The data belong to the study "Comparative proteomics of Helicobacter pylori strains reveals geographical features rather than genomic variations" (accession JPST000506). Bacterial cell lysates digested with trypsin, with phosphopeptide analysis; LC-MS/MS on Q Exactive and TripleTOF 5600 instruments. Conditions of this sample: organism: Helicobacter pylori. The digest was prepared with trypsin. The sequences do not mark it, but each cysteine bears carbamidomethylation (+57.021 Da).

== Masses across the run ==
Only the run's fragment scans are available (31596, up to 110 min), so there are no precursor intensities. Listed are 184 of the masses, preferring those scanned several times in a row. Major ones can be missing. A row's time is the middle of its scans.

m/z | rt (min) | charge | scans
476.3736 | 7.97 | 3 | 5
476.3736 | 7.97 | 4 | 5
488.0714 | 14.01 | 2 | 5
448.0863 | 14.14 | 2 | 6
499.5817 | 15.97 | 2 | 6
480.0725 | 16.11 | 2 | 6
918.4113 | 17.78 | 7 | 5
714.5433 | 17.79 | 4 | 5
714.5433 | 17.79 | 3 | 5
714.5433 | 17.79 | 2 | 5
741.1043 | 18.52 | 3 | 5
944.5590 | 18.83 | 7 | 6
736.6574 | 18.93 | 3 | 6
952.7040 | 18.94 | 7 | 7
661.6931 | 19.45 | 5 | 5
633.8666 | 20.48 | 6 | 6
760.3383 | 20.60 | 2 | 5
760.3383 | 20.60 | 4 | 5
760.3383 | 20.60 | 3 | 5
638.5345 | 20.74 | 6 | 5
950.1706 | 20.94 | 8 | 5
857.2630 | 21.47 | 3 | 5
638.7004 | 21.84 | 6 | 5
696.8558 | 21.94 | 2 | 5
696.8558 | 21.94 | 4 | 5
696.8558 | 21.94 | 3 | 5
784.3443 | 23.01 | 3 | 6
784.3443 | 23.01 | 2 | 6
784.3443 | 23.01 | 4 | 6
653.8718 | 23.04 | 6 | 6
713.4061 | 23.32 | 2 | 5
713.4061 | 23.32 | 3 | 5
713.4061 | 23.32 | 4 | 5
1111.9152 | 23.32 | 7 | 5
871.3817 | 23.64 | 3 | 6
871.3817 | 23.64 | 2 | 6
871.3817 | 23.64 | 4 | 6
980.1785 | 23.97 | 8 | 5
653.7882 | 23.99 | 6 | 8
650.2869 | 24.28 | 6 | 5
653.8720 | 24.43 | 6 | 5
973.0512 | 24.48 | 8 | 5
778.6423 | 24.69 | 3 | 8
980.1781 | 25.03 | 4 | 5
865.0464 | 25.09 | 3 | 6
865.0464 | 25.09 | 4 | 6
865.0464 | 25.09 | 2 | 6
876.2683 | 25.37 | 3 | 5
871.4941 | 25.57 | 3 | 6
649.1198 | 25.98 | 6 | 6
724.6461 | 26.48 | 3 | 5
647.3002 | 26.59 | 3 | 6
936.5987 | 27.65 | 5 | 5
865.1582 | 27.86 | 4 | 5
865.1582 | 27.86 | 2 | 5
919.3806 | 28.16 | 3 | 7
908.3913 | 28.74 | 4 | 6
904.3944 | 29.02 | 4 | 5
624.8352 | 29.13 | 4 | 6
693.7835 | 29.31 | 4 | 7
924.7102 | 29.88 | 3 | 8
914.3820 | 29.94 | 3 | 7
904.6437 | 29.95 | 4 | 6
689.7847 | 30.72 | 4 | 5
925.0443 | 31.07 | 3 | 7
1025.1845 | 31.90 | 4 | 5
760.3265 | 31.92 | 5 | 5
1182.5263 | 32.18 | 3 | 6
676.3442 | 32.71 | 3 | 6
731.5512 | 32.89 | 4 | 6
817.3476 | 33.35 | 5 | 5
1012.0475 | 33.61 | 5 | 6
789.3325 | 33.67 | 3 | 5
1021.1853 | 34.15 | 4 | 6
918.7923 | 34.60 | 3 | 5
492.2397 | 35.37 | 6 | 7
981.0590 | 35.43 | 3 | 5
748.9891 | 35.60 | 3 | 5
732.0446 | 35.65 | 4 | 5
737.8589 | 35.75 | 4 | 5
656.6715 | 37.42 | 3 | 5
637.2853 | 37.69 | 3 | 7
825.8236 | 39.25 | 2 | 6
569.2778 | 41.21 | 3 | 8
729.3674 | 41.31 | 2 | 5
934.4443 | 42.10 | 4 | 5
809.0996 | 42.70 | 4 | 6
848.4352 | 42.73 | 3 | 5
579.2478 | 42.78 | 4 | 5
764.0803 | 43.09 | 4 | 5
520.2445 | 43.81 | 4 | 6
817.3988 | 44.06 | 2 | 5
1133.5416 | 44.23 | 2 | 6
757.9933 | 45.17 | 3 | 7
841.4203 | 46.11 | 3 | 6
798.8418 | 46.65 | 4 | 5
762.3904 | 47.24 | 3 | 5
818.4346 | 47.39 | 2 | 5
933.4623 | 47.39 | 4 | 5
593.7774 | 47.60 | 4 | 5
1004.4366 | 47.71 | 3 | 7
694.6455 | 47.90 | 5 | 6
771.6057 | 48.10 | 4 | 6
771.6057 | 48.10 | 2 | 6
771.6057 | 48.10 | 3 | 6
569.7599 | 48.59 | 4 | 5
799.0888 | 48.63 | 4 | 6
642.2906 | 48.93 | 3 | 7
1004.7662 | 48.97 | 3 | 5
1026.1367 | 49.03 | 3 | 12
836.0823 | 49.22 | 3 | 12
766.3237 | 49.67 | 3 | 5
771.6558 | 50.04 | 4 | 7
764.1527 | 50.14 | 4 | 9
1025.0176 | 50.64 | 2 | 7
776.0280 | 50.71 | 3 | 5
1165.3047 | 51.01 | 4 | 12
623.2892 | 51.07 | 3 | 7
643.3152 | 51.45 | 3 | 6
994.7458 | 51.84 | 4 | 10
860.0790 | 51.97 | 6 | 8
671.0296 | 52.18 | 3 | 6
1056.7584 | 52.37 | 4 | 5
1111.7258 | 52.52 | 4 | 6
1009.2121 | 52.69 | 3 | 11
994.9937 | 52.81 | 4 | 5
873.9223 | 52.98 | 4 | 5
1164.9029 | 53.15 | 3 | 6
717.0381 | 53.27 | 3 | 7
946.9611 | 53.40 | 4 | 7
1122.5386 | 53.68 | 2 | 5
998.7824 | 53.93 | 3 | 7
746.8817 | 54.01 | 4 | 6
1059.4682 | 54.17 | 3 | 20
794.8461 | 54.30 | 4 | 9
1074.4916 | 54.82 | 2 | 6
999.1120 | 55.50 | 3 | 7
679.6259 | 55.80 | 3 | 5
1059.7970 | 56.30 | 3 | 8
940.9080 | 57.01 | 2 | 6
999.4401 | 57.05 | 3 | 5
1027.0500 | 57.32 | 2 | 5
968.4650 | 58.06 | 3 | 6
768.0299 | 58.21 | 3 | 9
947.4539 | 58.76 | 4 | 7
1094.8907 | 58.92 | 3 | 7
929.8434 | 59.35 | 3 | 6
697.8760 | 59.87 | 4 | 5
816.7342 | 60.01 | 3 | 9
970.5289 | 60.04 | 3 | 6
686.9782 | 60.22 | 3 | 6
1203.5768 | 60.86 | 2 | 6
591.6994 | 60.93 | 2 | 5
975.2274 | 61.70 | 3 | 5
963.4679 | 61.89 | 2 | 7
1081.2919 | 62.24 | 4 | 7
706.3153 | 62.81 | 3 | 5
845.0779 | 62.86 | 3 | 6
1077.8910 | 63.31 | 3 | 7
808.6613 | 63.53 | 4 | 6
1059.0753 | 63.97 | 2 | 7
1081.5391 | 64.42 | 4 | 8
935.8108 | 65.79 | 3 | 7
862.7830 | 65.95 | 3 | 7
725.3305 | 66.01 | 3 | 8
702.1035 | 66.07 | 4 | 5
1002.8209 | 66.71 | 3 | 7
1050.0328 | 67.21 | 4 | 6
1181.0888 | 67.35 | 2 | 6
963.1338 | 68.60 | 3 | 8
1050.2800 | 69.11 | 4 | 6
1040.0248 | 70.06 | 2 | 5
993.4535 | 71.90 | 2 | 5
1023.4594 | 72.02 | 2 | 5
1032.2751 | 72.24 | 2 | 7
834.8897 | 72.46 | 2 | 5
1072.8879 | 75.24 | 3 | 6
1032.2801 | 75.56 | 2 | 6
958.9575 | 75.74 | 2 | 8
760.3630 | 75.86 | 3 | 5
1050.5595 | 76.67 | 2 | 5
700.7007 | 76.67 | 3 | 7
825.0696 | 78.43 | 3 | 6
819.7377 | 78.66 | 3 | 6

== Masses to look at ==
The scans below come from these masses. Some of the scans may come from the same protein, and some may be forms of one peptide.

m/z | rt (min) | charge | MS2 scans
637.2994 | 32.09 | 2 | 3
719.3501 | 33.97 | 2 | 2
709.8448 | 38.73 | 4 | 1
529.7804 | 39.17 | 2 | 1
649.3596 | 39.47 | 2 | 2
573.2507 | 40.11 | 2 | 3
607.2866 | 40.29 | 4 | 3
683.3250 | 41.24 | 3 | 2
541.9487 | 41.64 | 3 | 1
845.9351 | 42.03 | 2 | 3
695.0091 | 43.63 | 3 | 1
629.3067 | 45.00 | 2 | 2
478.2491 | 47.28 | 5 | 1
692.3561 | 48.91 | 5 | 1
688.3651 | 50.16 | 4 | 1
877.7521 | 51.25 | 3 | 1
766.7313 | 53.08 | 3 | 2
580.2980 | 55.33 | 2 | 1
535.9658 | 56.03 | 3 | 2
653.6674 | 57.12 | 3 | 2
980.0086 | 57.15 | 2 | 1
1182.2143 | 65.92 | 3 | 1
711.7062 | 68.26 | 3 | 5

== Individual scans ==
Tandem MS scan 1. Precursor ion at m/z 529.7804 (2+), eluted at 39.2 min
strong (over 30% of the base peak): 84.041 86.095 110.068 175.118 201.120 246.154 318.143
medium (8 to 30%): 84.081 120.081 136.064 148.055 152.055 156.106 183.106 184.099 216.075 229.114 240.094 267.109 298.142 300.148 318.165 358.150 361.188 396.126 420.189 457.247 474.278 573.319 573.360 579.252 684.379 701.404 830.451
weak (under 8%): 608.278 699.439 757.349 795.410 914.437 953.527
Suggested sequence: DIEQVLDAR [0.99]
From: Aspartate ammonia-lyase (aspA, P56149)
Peak identities:
175.118 → y1
246.154 → y2
361.188 → y3
474.278 → y4
573.319 → y5
701.404 → y6
830.451 → y7
229.114 → b2
358.150 → b3
457.247 → y4-NH3
684.379 → y6-NH3
795.410 → b7-H2O
201.120 → a2
84.041 → imm(E-H2O)
86.095 → imm(L/I)

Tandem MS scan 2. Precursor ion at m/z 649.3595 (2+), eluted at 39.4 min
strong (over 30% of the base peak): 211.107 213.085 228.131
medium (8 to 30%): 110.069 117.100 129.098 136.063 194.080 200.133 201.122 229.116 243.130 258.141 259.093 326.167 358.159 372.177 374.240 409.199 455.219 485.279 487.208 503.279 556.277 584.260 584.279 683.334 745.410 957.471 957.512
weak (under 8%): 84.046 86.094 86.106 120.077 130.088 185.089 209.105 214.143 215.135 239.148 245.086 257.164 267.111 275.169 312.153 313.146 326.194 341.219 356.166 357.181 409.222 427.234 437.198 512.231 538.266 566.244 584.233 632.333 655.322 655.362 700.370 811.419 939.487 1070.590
Suggested sequence: VQIPDLEEVQK [0.99]
From: 2-oxoglutarate synthase subunit alpha (BIZ48_02815, A0A0K9MSJ2)
Peak identities:
275.169 → y2
374.240 → y3
503.279 → y4
632.333 → y5
745.410 → y6
957.471 → y8
1070.590 → y9
228.131 → b2
341.219 → b3
130.088 → y1-NH3
257.164 → y2-H2O
258.141 → y2-NH3
485.279 → y4-H2O
939.487 → y8-H2O
211.107 → b2-NH3
200.133 → a2
326.167 → IPD internal
357.181 → EVQ internal
358.159 → DLE internal
372.177 → LEE internal
455.219 → PDLE internal
487.208 → DLEE internal
584.260 → PDLEE internal
683.334 → PDLEEV internal
84.046 → imm(E-H2O)
86.094 → imm(L/I)

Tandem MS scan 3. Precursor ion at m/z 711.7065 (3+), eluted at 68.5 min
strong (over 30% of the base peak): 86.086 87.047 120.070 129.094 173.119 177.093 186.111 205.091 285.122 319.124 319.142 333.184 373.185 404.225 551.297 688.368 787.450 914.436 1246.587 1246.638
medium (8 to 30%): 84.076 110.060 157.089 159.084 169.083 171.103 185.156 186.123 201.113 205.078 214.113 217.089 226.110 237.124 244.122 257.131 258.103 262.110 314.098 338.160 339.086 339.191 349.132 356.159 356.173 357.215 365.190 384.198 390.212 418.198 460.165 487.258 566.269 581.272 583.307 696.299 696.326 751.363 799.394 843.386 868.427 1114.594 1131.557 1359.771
Suggested sequence: GFNVIGVSIDSEQVHFAWK [0.99]
From: 26 kDa antigen (F7218_02555, Q93SI8)
Peak identities:
333.184 → y2
404.225 → y3
551.297 → y4
688.368 → y5
787.450 → y6
1131.557 → y9
566.269 → y9^2
1246.587 → y10
205.091 → b2
319.142 → b3
418.198 → b4
390.212 → a4
356.173 → HFA internal
357.215 → IGVS internal
365.190 → QVH internal
384.198 → VHF internal
460.165 → DSEQ internal

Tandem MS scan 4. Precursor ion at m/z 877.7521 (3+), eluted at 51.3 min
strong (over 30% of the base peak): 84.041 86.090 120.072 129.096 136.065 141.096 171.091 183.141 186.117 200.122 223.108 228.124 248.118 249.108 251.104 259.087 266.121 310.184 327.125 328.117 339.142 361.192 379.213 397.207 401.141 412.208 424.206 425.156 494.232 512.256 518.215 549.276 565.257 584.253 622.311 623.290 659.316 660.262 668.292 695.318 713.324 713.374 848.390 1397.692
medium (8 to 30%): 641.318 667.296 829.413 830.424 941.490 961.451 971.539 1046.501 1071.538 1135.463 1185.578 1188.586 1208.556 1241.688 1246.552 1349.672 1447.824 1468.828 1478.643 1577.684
Suggested sequence: HQLSSCYIGSTPDNIEGIFDSYK [0.99]
From: Ribonucleoside-diphosphate reductase subunit alpha (nrdA, Q9ZLF9)
Peak identities:
310.184 → y2
397.207 → y3
512.256 → y4
659.316 → y5
829.413 → y7
1071.538 → y9
1185.578 → y10
1397.692 → y12
266.121 → b2
379.213 → b3
713.324 → b6
1046.501 → b9
494.232 → y4-H2O
641.318 → y5-H2O
248.118 → b2-H2O
249.108 → b2-NH3
361.192 → b3-H2O
695.318 → b6-H2O

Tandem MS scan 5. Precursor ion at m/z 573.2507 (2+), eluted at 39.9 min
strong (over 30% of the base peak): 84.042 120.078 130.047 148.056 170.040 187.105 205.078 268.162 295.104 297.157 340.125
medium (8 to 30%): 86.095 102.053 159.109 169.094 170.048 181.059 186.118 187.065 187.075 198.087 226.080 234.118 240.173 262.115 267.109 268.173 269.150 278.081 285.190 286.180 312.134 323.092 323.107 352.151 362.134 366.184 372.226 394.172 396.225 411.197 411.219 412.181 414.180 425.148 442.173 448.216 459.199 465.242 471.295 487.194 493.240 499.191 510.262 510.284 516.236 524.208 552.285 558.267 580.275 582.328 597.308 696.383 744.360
Suggested sequence: VSVVS[Phospho]QNFGE [0.85] or VS[Phospho]VVSQNFGE [0.05]
Localization is not certain.
From: Large ribosomal subunit protein bL27 (rpmA, P56050)
Peak identities (best match):
148.056 → y1
205.078 → y2
352.151 → y3
187.105 → b2
286.180 → b3
130.047 → y1-H2O
187.075 → y2-H2O
169.094 → b2-H2O
268.162 → b3-H2O
582.328 → b6-H3PO4
696.383 → b7-H3PO4
159.109 → a2
84.042 → imm(E-H2O)
102.053 → imm(E)
120.078 → imm(F)

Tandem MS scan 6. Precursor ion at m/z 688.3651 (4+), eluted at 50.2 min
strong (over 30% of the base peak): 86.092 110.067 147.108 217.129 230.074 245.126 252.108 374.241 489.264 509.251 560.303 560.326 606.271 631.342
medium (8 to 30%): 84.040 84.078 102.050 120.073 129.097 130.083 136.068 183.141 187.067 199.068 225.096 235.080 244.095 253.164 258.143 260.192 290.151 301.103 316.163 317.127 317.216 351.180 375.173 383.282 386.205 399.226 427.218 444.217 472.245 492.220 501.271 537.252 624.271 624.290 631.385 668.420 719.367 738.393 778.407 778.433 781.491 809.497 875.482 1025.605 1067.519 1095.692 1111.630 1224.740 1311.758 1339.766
Suggested sequence: DAINHSLNTDILRPVSEPFAAN[Deamidated]GGLK [0.90]
From: a variant or close relative of Phosphogluconate dehydratase (edd, P56111)
Peak identities:
147.108 → y1
260.192 → y2
317.216 → y3
374.241 → y4
489.264 → y5
245.126 → y5^2
560.303 → y6
631.342 → y7
316.163 → y7^2
778.407 → y8
875.482 → y9
187.067 → b2
130.083 → y1-NH3
472.245 → y5-NH3
537.252 → y11-H2O^2
230.074 → N[Deamidated]GG internal
244.095 → AN[Deamidated]G internal
290.151 → FAA internal
84.078 → imm(K-NH3)

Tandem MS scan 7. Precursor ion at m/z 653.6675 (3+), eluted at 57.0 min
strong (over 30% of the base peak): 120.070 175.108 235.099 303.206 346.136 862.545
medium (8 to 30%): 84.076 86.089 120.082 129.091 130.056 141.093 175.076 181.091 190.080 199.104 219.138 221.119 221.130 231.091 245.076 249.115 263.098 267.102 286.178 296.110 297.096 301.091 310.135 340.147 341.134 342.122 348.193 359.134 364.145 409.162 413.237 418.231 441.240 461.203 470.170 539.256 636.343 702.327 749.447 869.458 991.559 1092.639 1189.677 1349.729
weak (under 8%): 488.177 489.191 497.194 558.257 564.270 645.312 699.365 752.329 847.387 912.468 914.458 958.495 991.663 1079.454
Suggested sequence: DFTFVCPTEIIAFDKR [0.99]
From: 26 kDa antigen (F7218_02555, Q93SI8)
Peak identities:
303.206 → y2
418.231 → y3
636.343 → y5
749.447 → y6
862.545 → y7
991.559 → y8
1092.639 → y9
1189.677 → y10
1349.729 → y11
263.098 → b2
364.145 → b3
286.178 → y2-NH3
346.136 → b3-H2O
752.329 → b6-H2O
1079.454 → b9-H2O
235.099 → a2
341.134 → CPT-H2O internal
348.193 → TFV internal
359.134 → CPT internal
441.240 → PTEI internal
488.177 → CPTE internal
120.082 → imm(F)

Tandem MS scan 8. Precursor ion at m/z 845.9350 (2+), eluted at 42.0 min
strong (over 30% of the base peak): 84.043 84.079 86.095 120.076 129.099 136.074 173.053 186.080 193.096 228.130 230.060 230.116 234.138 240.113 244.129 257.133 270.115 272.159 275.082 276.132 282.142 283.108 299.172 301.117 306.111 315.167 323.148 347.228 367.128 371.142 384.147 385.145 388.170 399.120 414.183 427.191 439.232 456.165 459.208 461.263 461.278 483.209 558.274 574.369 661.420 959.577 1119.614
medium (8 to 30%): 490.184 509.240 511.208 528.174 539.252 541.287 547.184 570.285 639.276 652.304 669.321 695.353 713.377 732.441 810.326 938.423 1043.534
Suggested sequence: DGQTAVCNLASINLSK [0.99]
From: Ribonucleoside-diphosphate reductase subunit alpha (nrdA, Q9ZLF9)
Peak identities:
234.138 → y2
347.228 → y3
461.278 → y4
574.369 → y5
661.420 → y6
732.441 → y7
959.577 → y9
1119.614 → y10
173.053 → b2
301.117 → b3
283.108 → b3-H2O
384.147 → b4-H2O
385.145 → b4-NH3
456.165 → b5-NH3
272.159 → TAV internal
299.172 → NLA internal
315.167 → SIN internal
388.170 → CNL internal
459.208 → CNLA internal
84.043 → imm(Q-NH3)
84.079 → imm(K-NH3)
86.095 → imm(L/I)

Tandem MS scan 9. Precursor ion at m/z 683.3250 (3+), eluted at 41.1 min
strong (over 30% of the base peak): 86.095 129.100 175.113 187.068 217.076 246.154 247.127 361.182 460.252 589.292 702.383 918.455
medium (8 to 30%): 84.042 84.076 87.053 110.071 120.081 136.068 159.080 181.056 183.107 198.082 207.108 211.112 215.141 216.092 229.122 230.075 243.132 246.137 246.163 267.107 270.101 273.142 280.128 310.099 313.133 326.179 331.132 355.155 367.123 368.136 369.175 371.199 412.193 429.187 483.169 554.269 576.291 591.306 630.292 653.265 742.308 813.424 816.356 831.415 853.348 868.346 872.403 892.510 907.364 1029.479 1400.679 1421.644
Suggested sequence: DATDNLEGVSQSELEVDAR [0.99]
From: Ribonucleoside-diphosphate reductase subunit alpha (nrdA, Q9ZLF9)
Peak identities:
175.113 → y1
246.154 → y2
361.182 → y3
460.252 → y4
589.292 → y5
702.383 → y6
831.415 → y7
918.455 → y8
187.068 → b2
630.292 → b6
816.356 → b8
229.122 → y2-NH3
813.424 → y7-H2O
1029.479 → y9-NH3
1400.679 → y13-H2O
872.403 → y16-NH3^2
270.101 → b3-H2O
742.308 → b7-NH3
159.080 → a2
215.141 → LE-CO internal
230.075 → DN internal
243.132 → LE internal
84.042 → imm(E-H2O)
86.095 → imm(L/I)
87.053 → imm(N)

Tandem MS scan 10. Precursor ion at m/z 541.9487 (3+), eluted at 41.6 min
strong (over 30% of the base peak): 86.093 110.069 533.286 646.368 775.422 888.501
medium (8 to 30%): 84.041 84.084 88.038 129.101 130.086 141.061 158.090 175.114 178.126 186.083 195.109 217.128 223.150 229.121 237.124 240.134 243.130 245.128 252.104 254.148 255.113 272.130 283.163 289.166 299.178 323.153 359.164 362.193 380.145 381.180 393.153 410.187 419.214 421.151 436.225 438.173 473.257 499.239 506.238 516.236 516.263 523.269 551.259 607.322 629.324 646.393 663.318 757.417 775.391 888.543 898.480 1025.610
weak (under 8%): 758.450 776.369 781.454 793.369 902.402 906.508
Suggested sequence: NALDANHIEIPFNR [0.99]
From: Jhp915 (A7YMC3)
Peak identities:
175.114 → y1
289.166 → y2
436.225 → y3
533.286 → y4
646.368 → y5
775.422 → y6
888.501 → y7
663.318 → y11^2
186.083 → b2
299.178 → b3
272.130 → y2-NH3
419.214 → y3-NH3
516.263 → y4-NH3
629.324 → y5-NH3
757.417 → y6-H2O
158.090 → a2
229.121 → LD internal
243.130 → IE internal
245.128 → PF internal
323.153 → ANH internal
438.173 → DANH internal
86.093 → imm(L/I)
88.038 → imm(D)
110.069 → imm(H)

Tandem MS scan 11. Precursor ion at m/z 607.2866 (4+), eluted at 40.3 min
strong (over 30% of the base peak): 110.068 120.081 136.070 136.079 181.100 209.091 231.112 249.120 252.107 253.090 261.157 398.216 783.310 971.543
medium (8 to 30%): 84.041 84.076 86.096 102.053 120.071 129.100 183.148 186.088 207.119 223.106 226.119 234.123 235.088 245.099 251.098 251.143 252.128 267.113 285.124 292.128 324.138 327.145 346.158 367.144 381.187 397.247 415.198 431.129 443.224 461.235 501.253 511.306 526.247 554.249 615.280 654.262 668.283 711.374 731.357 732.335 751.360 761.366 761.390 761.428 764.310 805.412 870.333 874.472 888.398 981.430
Suggested sequence: EFYQSFAHDNSEPLSYIHNK [0.90]
From: Chaperone protein HtpG (htpG, A0AAE7P6Z3)
Peak identities:
261.157 → y2
398.216 → y3
511.306 → y4
761.390 → y6
381.187 → y6^2
874.472 → y7
971.543 → y8
129.100 → y1-H2O
554.249 → b9-H2O^2
102.053 → a1
249.120 → a2
461.235 → PLSY internal
501.253 → SYIH internal
86.096 → imm(L/I)
120.081 → imm(F)

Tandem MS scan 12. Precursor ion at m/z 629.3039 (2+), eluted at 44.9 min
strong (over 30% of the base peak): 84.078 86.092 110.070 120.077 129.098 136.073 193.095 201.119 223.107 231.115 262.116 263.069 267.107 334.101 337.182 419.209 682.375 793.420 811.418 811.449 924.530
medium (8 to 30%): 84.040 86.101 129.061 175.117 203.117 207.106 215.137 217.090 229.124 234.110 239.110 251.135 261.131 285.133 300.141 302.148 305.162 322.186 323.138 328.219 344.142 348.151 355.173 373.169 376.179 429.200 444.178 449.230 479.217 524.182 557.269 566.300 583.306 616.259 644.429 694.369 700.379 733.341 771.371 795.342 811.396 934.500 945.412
Suggested sequence: ADM[Oxidation]IEVFNFR [0.99]
From: Hydrogenase/urease maturation factor HypB (hypB, Q9ZKU8)
Peak identities:
175.117 → y1
322.186 → y2
583.306 → y4
682.375 → y5
811.418 → y6
924.530 → y7
334.101 → b3
305.162 → y2-NH3
419.209 → y3-NH3
566.300 → y4-NH3
793.420 → y6-H2O
429.200 → b4-H2O

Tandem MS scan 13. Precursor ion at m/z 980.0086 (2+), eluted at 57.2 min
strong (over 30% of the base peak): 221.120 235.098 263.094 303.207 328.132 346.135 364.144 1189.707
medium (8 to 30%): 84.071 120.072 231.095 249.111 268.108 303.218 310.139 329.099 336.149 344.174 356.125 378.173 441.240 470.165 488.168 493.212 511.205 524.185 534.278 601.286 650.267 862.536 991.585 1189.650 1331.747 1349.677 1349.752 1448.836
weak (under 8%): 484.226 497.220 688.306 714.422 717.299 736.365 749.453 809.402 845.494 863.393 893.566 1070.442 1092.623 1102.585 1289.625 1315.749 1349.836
The same neutral mass as scan 7, at another charge and at about the same time. Shared peaks include scan 7's b2, b3, y6, y7 and y9.
Suggested sequence: DFTFVCPTEIIAFDKR [0.99]
From: 26 kDa antigen (F7218_02555, Q93SI8)
Peak identities:
303.218 → y2
749.453 → y6
862.536 → y7
991.585 → y8
1092.623 → y9
1189.650 → y10
1349.677 → y11
263.094 → b2
364.144 → b3
511.205 → b4
845.494 → y7-NH3
346.135 → b3-H2O
493.212 → b4-H2O
235.098 → a2
336.149 → a3
231.095 → TE internal
441.240 → PTEI internal

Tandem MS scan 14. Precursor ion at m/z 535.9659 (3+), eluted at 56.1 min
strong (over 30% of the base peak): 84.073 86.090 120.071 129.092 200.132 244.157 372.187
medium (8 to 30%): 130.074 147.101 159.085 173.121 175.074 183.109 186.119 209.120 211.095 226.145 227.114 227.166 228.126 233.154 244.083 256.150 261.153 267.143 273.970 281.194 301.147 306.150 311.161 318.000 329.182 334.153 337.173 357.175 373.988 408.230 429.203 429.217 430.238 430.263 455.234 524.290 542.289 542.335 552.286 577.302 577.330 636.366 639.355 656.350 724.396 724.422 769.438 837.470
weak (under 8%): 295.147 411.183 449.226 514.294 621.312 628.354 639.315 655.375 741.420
Suggested sequence: NLGKN[Deamidated]GAILFFWPK [0.90]
From: 26 kDa antigen (F7218_02555, Q93SI8)
Peak identities:
244.157 → y2
430.238 → y3
577.302 → y4
724.396 → y5
837.470 → y6
228.126 → b2
656.350 → b7
769.438 → b8
267.143 → b3-H2O
639.315 → b7-NH3
200.132 → a2
741.420 → a8
301.147 → GKN[Deamidated] internal
357.175 → N[Deamidated]GAI internal
372.187 → KN[Deamidated]GA internal
408.230 → LFF internal

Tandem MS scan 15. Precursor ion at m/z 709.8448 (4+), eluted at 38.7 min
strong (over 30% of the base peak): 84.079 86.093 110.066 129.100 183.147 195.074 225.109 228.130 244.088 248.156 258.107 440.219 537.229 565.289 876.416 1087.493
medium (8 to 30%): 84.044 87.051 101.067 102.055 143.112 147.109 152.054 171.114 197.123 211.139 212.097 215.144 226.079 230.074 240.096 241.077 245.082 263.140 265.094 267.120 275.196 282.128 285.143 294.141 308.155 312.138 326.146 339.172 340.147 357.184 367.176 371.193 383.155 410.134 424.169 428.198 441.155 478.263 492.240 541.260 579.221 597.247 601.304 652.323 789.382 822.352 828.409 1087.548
Suggested sequence: GLQELNEINANPLNDNPNSHSSTETK [0.85]
From: a variant or close relative of Cag pathogenicity island protein 17 (cag17, A0A2Z5W5I9)
Peak identities:
147.109 → y1
248.156 → y2
478.263 → y4
565.289 → y5
652.323 → y6
789.382 → y7
876.416 → y8
1087.493 → y10
601.304 → y11^2
171.114 → b2
428.198 → b4
129.100 → y1-H2O
143.112 → a2
84.044 → imm(E-H2O)
84.079 → imm(K-NH3)
102.055 → imm(E)

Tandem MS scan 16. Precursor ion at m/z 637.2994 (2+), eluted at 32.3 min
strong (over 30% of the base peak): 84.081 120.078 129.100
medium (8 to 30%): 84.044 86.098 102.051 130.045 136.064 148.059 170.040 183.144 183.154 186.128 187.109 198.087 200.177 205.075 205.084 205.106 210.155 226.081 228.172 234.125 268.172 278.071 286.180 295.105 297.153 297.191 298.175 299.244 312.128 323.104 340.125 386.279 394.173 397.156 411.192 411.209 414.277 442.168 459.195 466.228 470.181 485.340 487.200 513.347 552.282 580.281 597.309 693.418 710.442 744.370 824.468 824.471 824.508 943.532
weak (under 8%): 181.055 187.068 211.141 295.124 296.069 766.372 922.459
Against scan 5, this peptide measures about 128.10 Da heavier. Recurring here: that scan's y1 and y2. Moved by the same mass: scan 5's b3 to 414.277 (b4 here).
Suggested sequence: KVSVVS[Phospho]QNFGE [0.95]
From: Large ribosomal subunit protein bL27 (rpmA, P56050)
Peak identities:
148.059 → y1
205.084 → y2
228.172 → b2
414.277 → b4
513.347 → b5
922.459 → b8
187.068 → y2-H2O
210.155 → b2-H2O
211.141 → b2-NH3
297.191 → b3-H2O
298.175 → b3-NH3
710.442 → b7-H3PO4
824.468 → b8-H3PO4
200.177 → a2
386.279 → a4
268.172 → VSV-H2O internal
286.180 → VSV internal
84.044 → imm(E-H2O)
84.081 → imm(K-NH3)
120.078 → imm(F)

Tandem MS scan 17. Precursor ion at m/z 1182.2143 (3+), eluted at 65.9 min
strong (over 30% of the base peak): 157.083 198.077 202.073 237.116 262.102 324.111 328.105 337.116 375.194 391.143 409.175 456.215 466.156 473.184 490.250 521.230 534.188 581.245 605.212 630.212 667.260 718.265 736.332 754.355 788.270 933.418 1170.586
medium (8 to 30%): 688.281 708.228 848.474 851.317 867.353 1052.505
Suggested sequence: none found

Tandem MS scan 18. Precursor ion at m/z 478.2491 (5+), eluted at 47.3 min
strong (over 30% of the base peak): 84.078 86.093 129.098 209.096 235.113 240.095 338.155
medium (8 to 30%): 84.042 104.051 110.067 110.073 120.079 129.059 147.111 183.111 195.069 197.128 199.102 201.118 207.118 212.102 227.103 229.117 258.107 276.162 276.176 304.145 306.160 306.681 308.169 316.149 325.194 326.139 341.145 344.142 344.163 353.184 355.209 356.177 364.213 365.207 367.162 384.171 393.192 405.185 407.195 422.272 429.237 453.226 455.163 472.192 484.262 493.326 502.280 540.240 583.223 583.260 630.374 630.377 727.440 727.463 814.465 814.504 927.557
Suggested sequence: EQLDDIFKPENMLSPHAFKK [0.90]
From: Aspartate ammonia-lyase (aspA, P56149)
Peak identities:
147.111 → y1
422.272 → y3
493.326 → y4
630.374 → y5
727.440 → y6
364.213 → y6^2
814.465 → y7
927.557 → y8
258.107 → b2
240.095 → b2-H2O
353.184 → b3-H2O
583.223 → b5-H2O
306.160 → PHA internal
341.145 → PEN internal
344.142 → LDD internal
356.177 → HAF internal
393.192 → SPHA internal
453.226 → PHAF internal
472.192 → PENM internal
484.262 → HAFK internal
84.042 → imm(E-H2O)
104.051 → imm(M)
110.073 → imm(H)
120.079 → imm(F)

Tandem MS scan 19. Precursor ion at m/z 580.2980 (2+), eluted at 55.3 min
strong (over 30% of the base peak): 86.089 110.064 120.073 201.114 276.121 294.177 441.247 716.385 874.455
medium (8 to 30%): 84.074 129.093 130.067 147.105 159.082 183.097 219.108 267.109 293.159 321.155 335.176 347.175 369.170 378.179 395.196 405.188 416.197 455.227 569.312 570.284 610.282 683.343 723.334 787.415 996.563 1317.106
Suggested sequence: GDLSAFGAFFK [0.99]
From: Sodium:calcium antiporter (RGC53_02215, A0AAW8XC22)
Peak identities:
294.177 → y2
441.247 → y3
569.312 → y5
716.385 → y6
787.415 → y7
874.455 → y8
347.175 → AFGA internal

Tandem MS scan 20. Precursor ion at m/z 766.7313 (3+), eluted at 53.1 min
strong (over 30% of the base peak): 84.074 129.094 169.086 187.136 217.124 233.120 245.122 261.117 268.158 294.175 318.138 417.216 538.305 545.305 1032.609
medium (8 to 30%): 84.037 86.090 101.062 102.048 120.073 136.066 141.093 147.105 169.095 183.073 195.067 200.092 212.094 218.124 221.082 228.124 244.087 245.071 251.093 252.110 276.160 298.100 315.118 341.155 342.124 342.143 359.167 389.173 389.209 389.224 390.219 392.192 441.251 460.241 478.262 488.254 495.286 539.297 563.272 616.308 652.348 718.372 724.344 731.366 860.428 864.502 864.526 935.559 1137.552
Suggested sequence: DYKPYGVAQDEPAVLNPFFK [0.90]
From: 2-oxoglutarate synthase subunit alpha (BIZ48_02815, A0A0K9MSJ2)
Peak identities:
294.175 → y2
441.251 → y3
538.305 → y4
652.348 → y5
864.502 → y7
935.559 → y8
1032.609 → y9
724.344 → b6
1137.552 → b10
389.173 → b3-H2O
251.093 → a2
359.167 → NPF internal
389.224 → YKP internal
417.216 → PYGV internal
488.254 → PYGVA internal
616.308 → PYGVAQ internal

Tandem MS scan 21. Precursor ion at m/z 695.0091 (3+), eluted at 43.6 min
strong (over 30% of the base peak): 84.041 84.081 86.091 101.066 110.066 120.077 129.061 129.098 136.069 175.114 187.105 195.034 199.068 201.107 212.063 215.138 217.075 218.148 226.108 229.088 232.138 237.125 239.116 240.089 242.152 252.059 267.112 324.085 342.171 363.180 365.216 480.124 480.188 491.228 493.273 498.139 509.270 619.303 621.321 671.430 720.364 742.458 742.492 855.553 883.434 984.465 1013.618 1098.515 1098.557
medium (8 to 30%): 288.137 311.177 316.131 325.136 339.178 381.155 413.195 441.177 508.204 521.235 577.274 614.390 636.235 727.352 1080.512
Suggested sequence: NNSTDVLQLNTYTQQMGR [0.99]
From: Toxin (HGK51_02995, A0ABD7CCW3)
Peak identities:
175.114 → y1
232.138 → y2
363.180 → y3
491.228 → y4
619.303 → y5
720.364 → y6
883.434 → y7
984.465 → y8
1098.515 → y9
229.088 → b2
316.131 → b3
1080.512 → y9-H2O
212.063 → b2-NH3
727.352 → b7-NH3
201.107 → a2
288.137 → a3
521.235 → YTQQ internal

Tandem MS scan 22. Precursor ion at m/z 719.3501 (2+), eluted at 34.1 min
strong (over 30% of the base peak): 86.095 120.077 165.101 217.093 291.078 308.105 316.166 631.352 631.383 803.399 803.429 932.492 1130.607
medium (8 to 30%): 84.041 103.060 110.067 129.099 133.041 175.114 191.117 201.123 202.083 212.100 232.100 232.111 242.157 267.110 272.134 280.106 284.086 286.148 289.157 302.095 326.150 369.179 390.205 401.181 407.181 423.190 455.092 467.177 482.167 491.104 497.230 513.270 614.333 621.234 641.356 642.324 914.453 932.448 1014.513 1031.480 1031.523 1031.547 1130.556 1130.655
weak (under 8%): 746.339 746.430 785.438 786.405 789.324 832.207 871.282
Suggested sequence: FCVVEGDLQTNR [0.99]
From: Hydrogenase/urease maturation factor HypB (hypB, Q9ZKU8)
Peak identities:
175.114 → y1
289.157 → y2
390.205 → y3
631.352 → y5
803.399 → y7
932.448 → y8
1031.523 → y9
1130.556 → y10
308.105 → b2
407.181 → b3
272.134 → y2-NH3
614.333 → y5-NH3
786.405 → y7-NH3
914.453 → y8-H2O
1014.513 → y9-NH3
789.324 → b7-H2O
1031.480 → b9-NH3
120.077 → a1
280.106 → a2
284.086 → EGD-H2O internal
302.095 → EGD internal
86.095 → imm(L/I)
133.041 → imm(C(cam))

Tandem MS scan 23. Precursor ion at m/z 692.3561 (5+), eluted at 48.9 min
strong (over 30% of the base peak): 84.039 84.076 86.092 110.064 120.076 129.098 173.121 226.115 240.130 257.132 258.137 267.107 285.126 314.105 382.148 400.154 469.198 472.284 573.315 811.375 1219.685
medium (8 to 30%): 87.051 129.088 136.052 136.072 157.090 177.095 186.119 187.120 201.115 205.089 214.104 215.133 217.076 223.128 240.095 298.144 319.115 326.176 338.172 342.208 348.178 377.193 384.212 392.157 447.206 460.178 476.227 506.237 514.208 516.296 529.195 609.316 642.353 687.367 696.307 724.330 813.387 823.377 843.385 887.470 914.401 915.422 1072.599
Suggested sequence: DFHEKGFNVIGVSIDSEQVHFAWKNTPVEK [0.60]
From: 26 kDa antigen (F7218_02555, Q93SI8), if the peptide is right
Peak identities:
472.284 → y4
573.315 → y5
687.367 → y6
1072.599 → y9
1219.685 → y10
400.154 → b3
529.195 → b4
258.137 → y2-H2O
382.148 → b3-H2O
696.307 → b6-H2O
843.385 → b7-H2O

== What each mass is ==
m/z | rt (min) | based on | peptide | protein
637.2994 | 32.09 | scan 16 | KVSVVS[Phospho]QNFGE | rpmA
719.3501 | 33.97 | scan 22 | FCVVEGDLQTNR | hypB
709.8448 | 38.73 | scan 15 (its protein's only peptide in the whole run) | GLQELNEINANPLNDNPNSHSSTETK | a variant or close relative of cag17 (rests on one peptide)
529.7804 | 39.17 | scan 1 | DIEQVLDAR | aspA
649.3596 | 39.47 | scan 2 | VQIPDLEEVQK | 2-oxoglutarate synthase subunit alpha (A0A0K9MSJ2)
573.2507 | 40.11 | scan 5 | VSVVS[Phospho]QNFGE (site uncertain) | rpmA
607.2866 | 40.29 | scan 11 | EFYQSFAHDNSEPLSYIHNK | htpG
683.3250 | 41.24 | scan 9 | DATDNLEGVSQSELEVDAR | nrdA
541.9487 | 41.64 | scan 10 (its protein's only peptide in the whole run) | NALDANHIEIPFNR | Jhp915 (A7YMC3) (rests on one peptide)
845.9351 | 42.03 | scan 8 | DGQTAVCNLASINLSK | nrdA
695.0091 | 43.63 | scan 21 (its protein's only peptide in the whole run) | NNSTDVLQLNTYTQQMGR | Toxin (A0ABD7CCW3) (rests on one peptide)
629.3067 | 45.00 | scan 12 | ADM[Oxidation]IEVFNFR | hypB
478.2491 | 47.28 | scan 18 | EQLDDIFKPENMLSPHAFKK | aspA
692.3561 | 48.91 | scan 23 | DFHEKGFNVIGVSIDSEQVHFAWKNTPVEK (uncertain) | 26 kDa antigen (Q93SI8), if the peptide is right
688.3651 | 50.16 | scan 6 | DAINHSLNTDILRPVSEPFAAN[Deamidated]GGLK | a variant or close relative of edd
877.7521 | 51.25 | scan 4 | HQLSSCYIGSTPDNIEGIFDSYK | nrdA
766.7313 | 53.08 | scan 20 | DYKPYGVAQDEPAVLNPFFK | 2-oxoglutarate synthase subunit alpha (A0A0K9MSJ2)
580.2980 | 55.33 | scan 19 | GDLSAFGAFFK | Sodium:calcium antiporter (A0AAW8XC22)
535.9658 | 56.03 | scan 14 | NLGKN[Deamidated]GAILFFWPK | 26 kDa antigen (Q93SI8)
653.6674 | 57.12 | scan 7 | DFTFVCPTEIIAFDKR | 26 kDa antigen (Q93SI8)
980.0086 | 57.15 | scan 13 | DFTFVCPTEIIAFDKR | 26 kDa antigen (Q93SI8)
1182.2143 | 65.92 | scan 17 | unlabelled | -
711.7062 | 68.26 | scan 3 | GFNVIGVSIDSEQVHFAWK | 26 kDa antigen (Q93SI8)

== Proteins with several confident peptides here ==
- Scans 1 and 18: 2 peptides of Aspartate ammonia-lyase (aspA, P56149). These scans cover residues 209-217 and 446-465 of its 468 residues.
- Scans 2 and 20: 2 peptides of 2-oxoglutarate synthase subunit alpha (BIZ48_02815, A0A0K9MSJ2). These scans cover residues 179-189 and 203-222 of its 375 residues.
- Scans 3, 7, 13 and 14: 3 peptides of 26 kDa antigen (F7218_02555, Q93SI8). These scans cover residues 30-59 and 67-85 of its 198 residues. Scan 23 may belong here too.
- Scans 4, 8 and 9: 3 peptides of Ribonucleoside-diphosphate reductase subunit alpha (nrdA, Q9ZLF9). These scans cover residues 25-43, 211-233 and 491-506 of its 788 residues.
- Scans 5 and 16: 2 peptides of Large ribosomal subunit protein bL27 (rpmA, P56050). These scans cover residues 78-88 of its 88 residues.
- Scans 12 and 22: 2 peptides of Hydrogenase/urease maturation factor HypB (hypB, Q9ZKU8). These scans cover residues 74-85 and 184-193 of its 242 residues.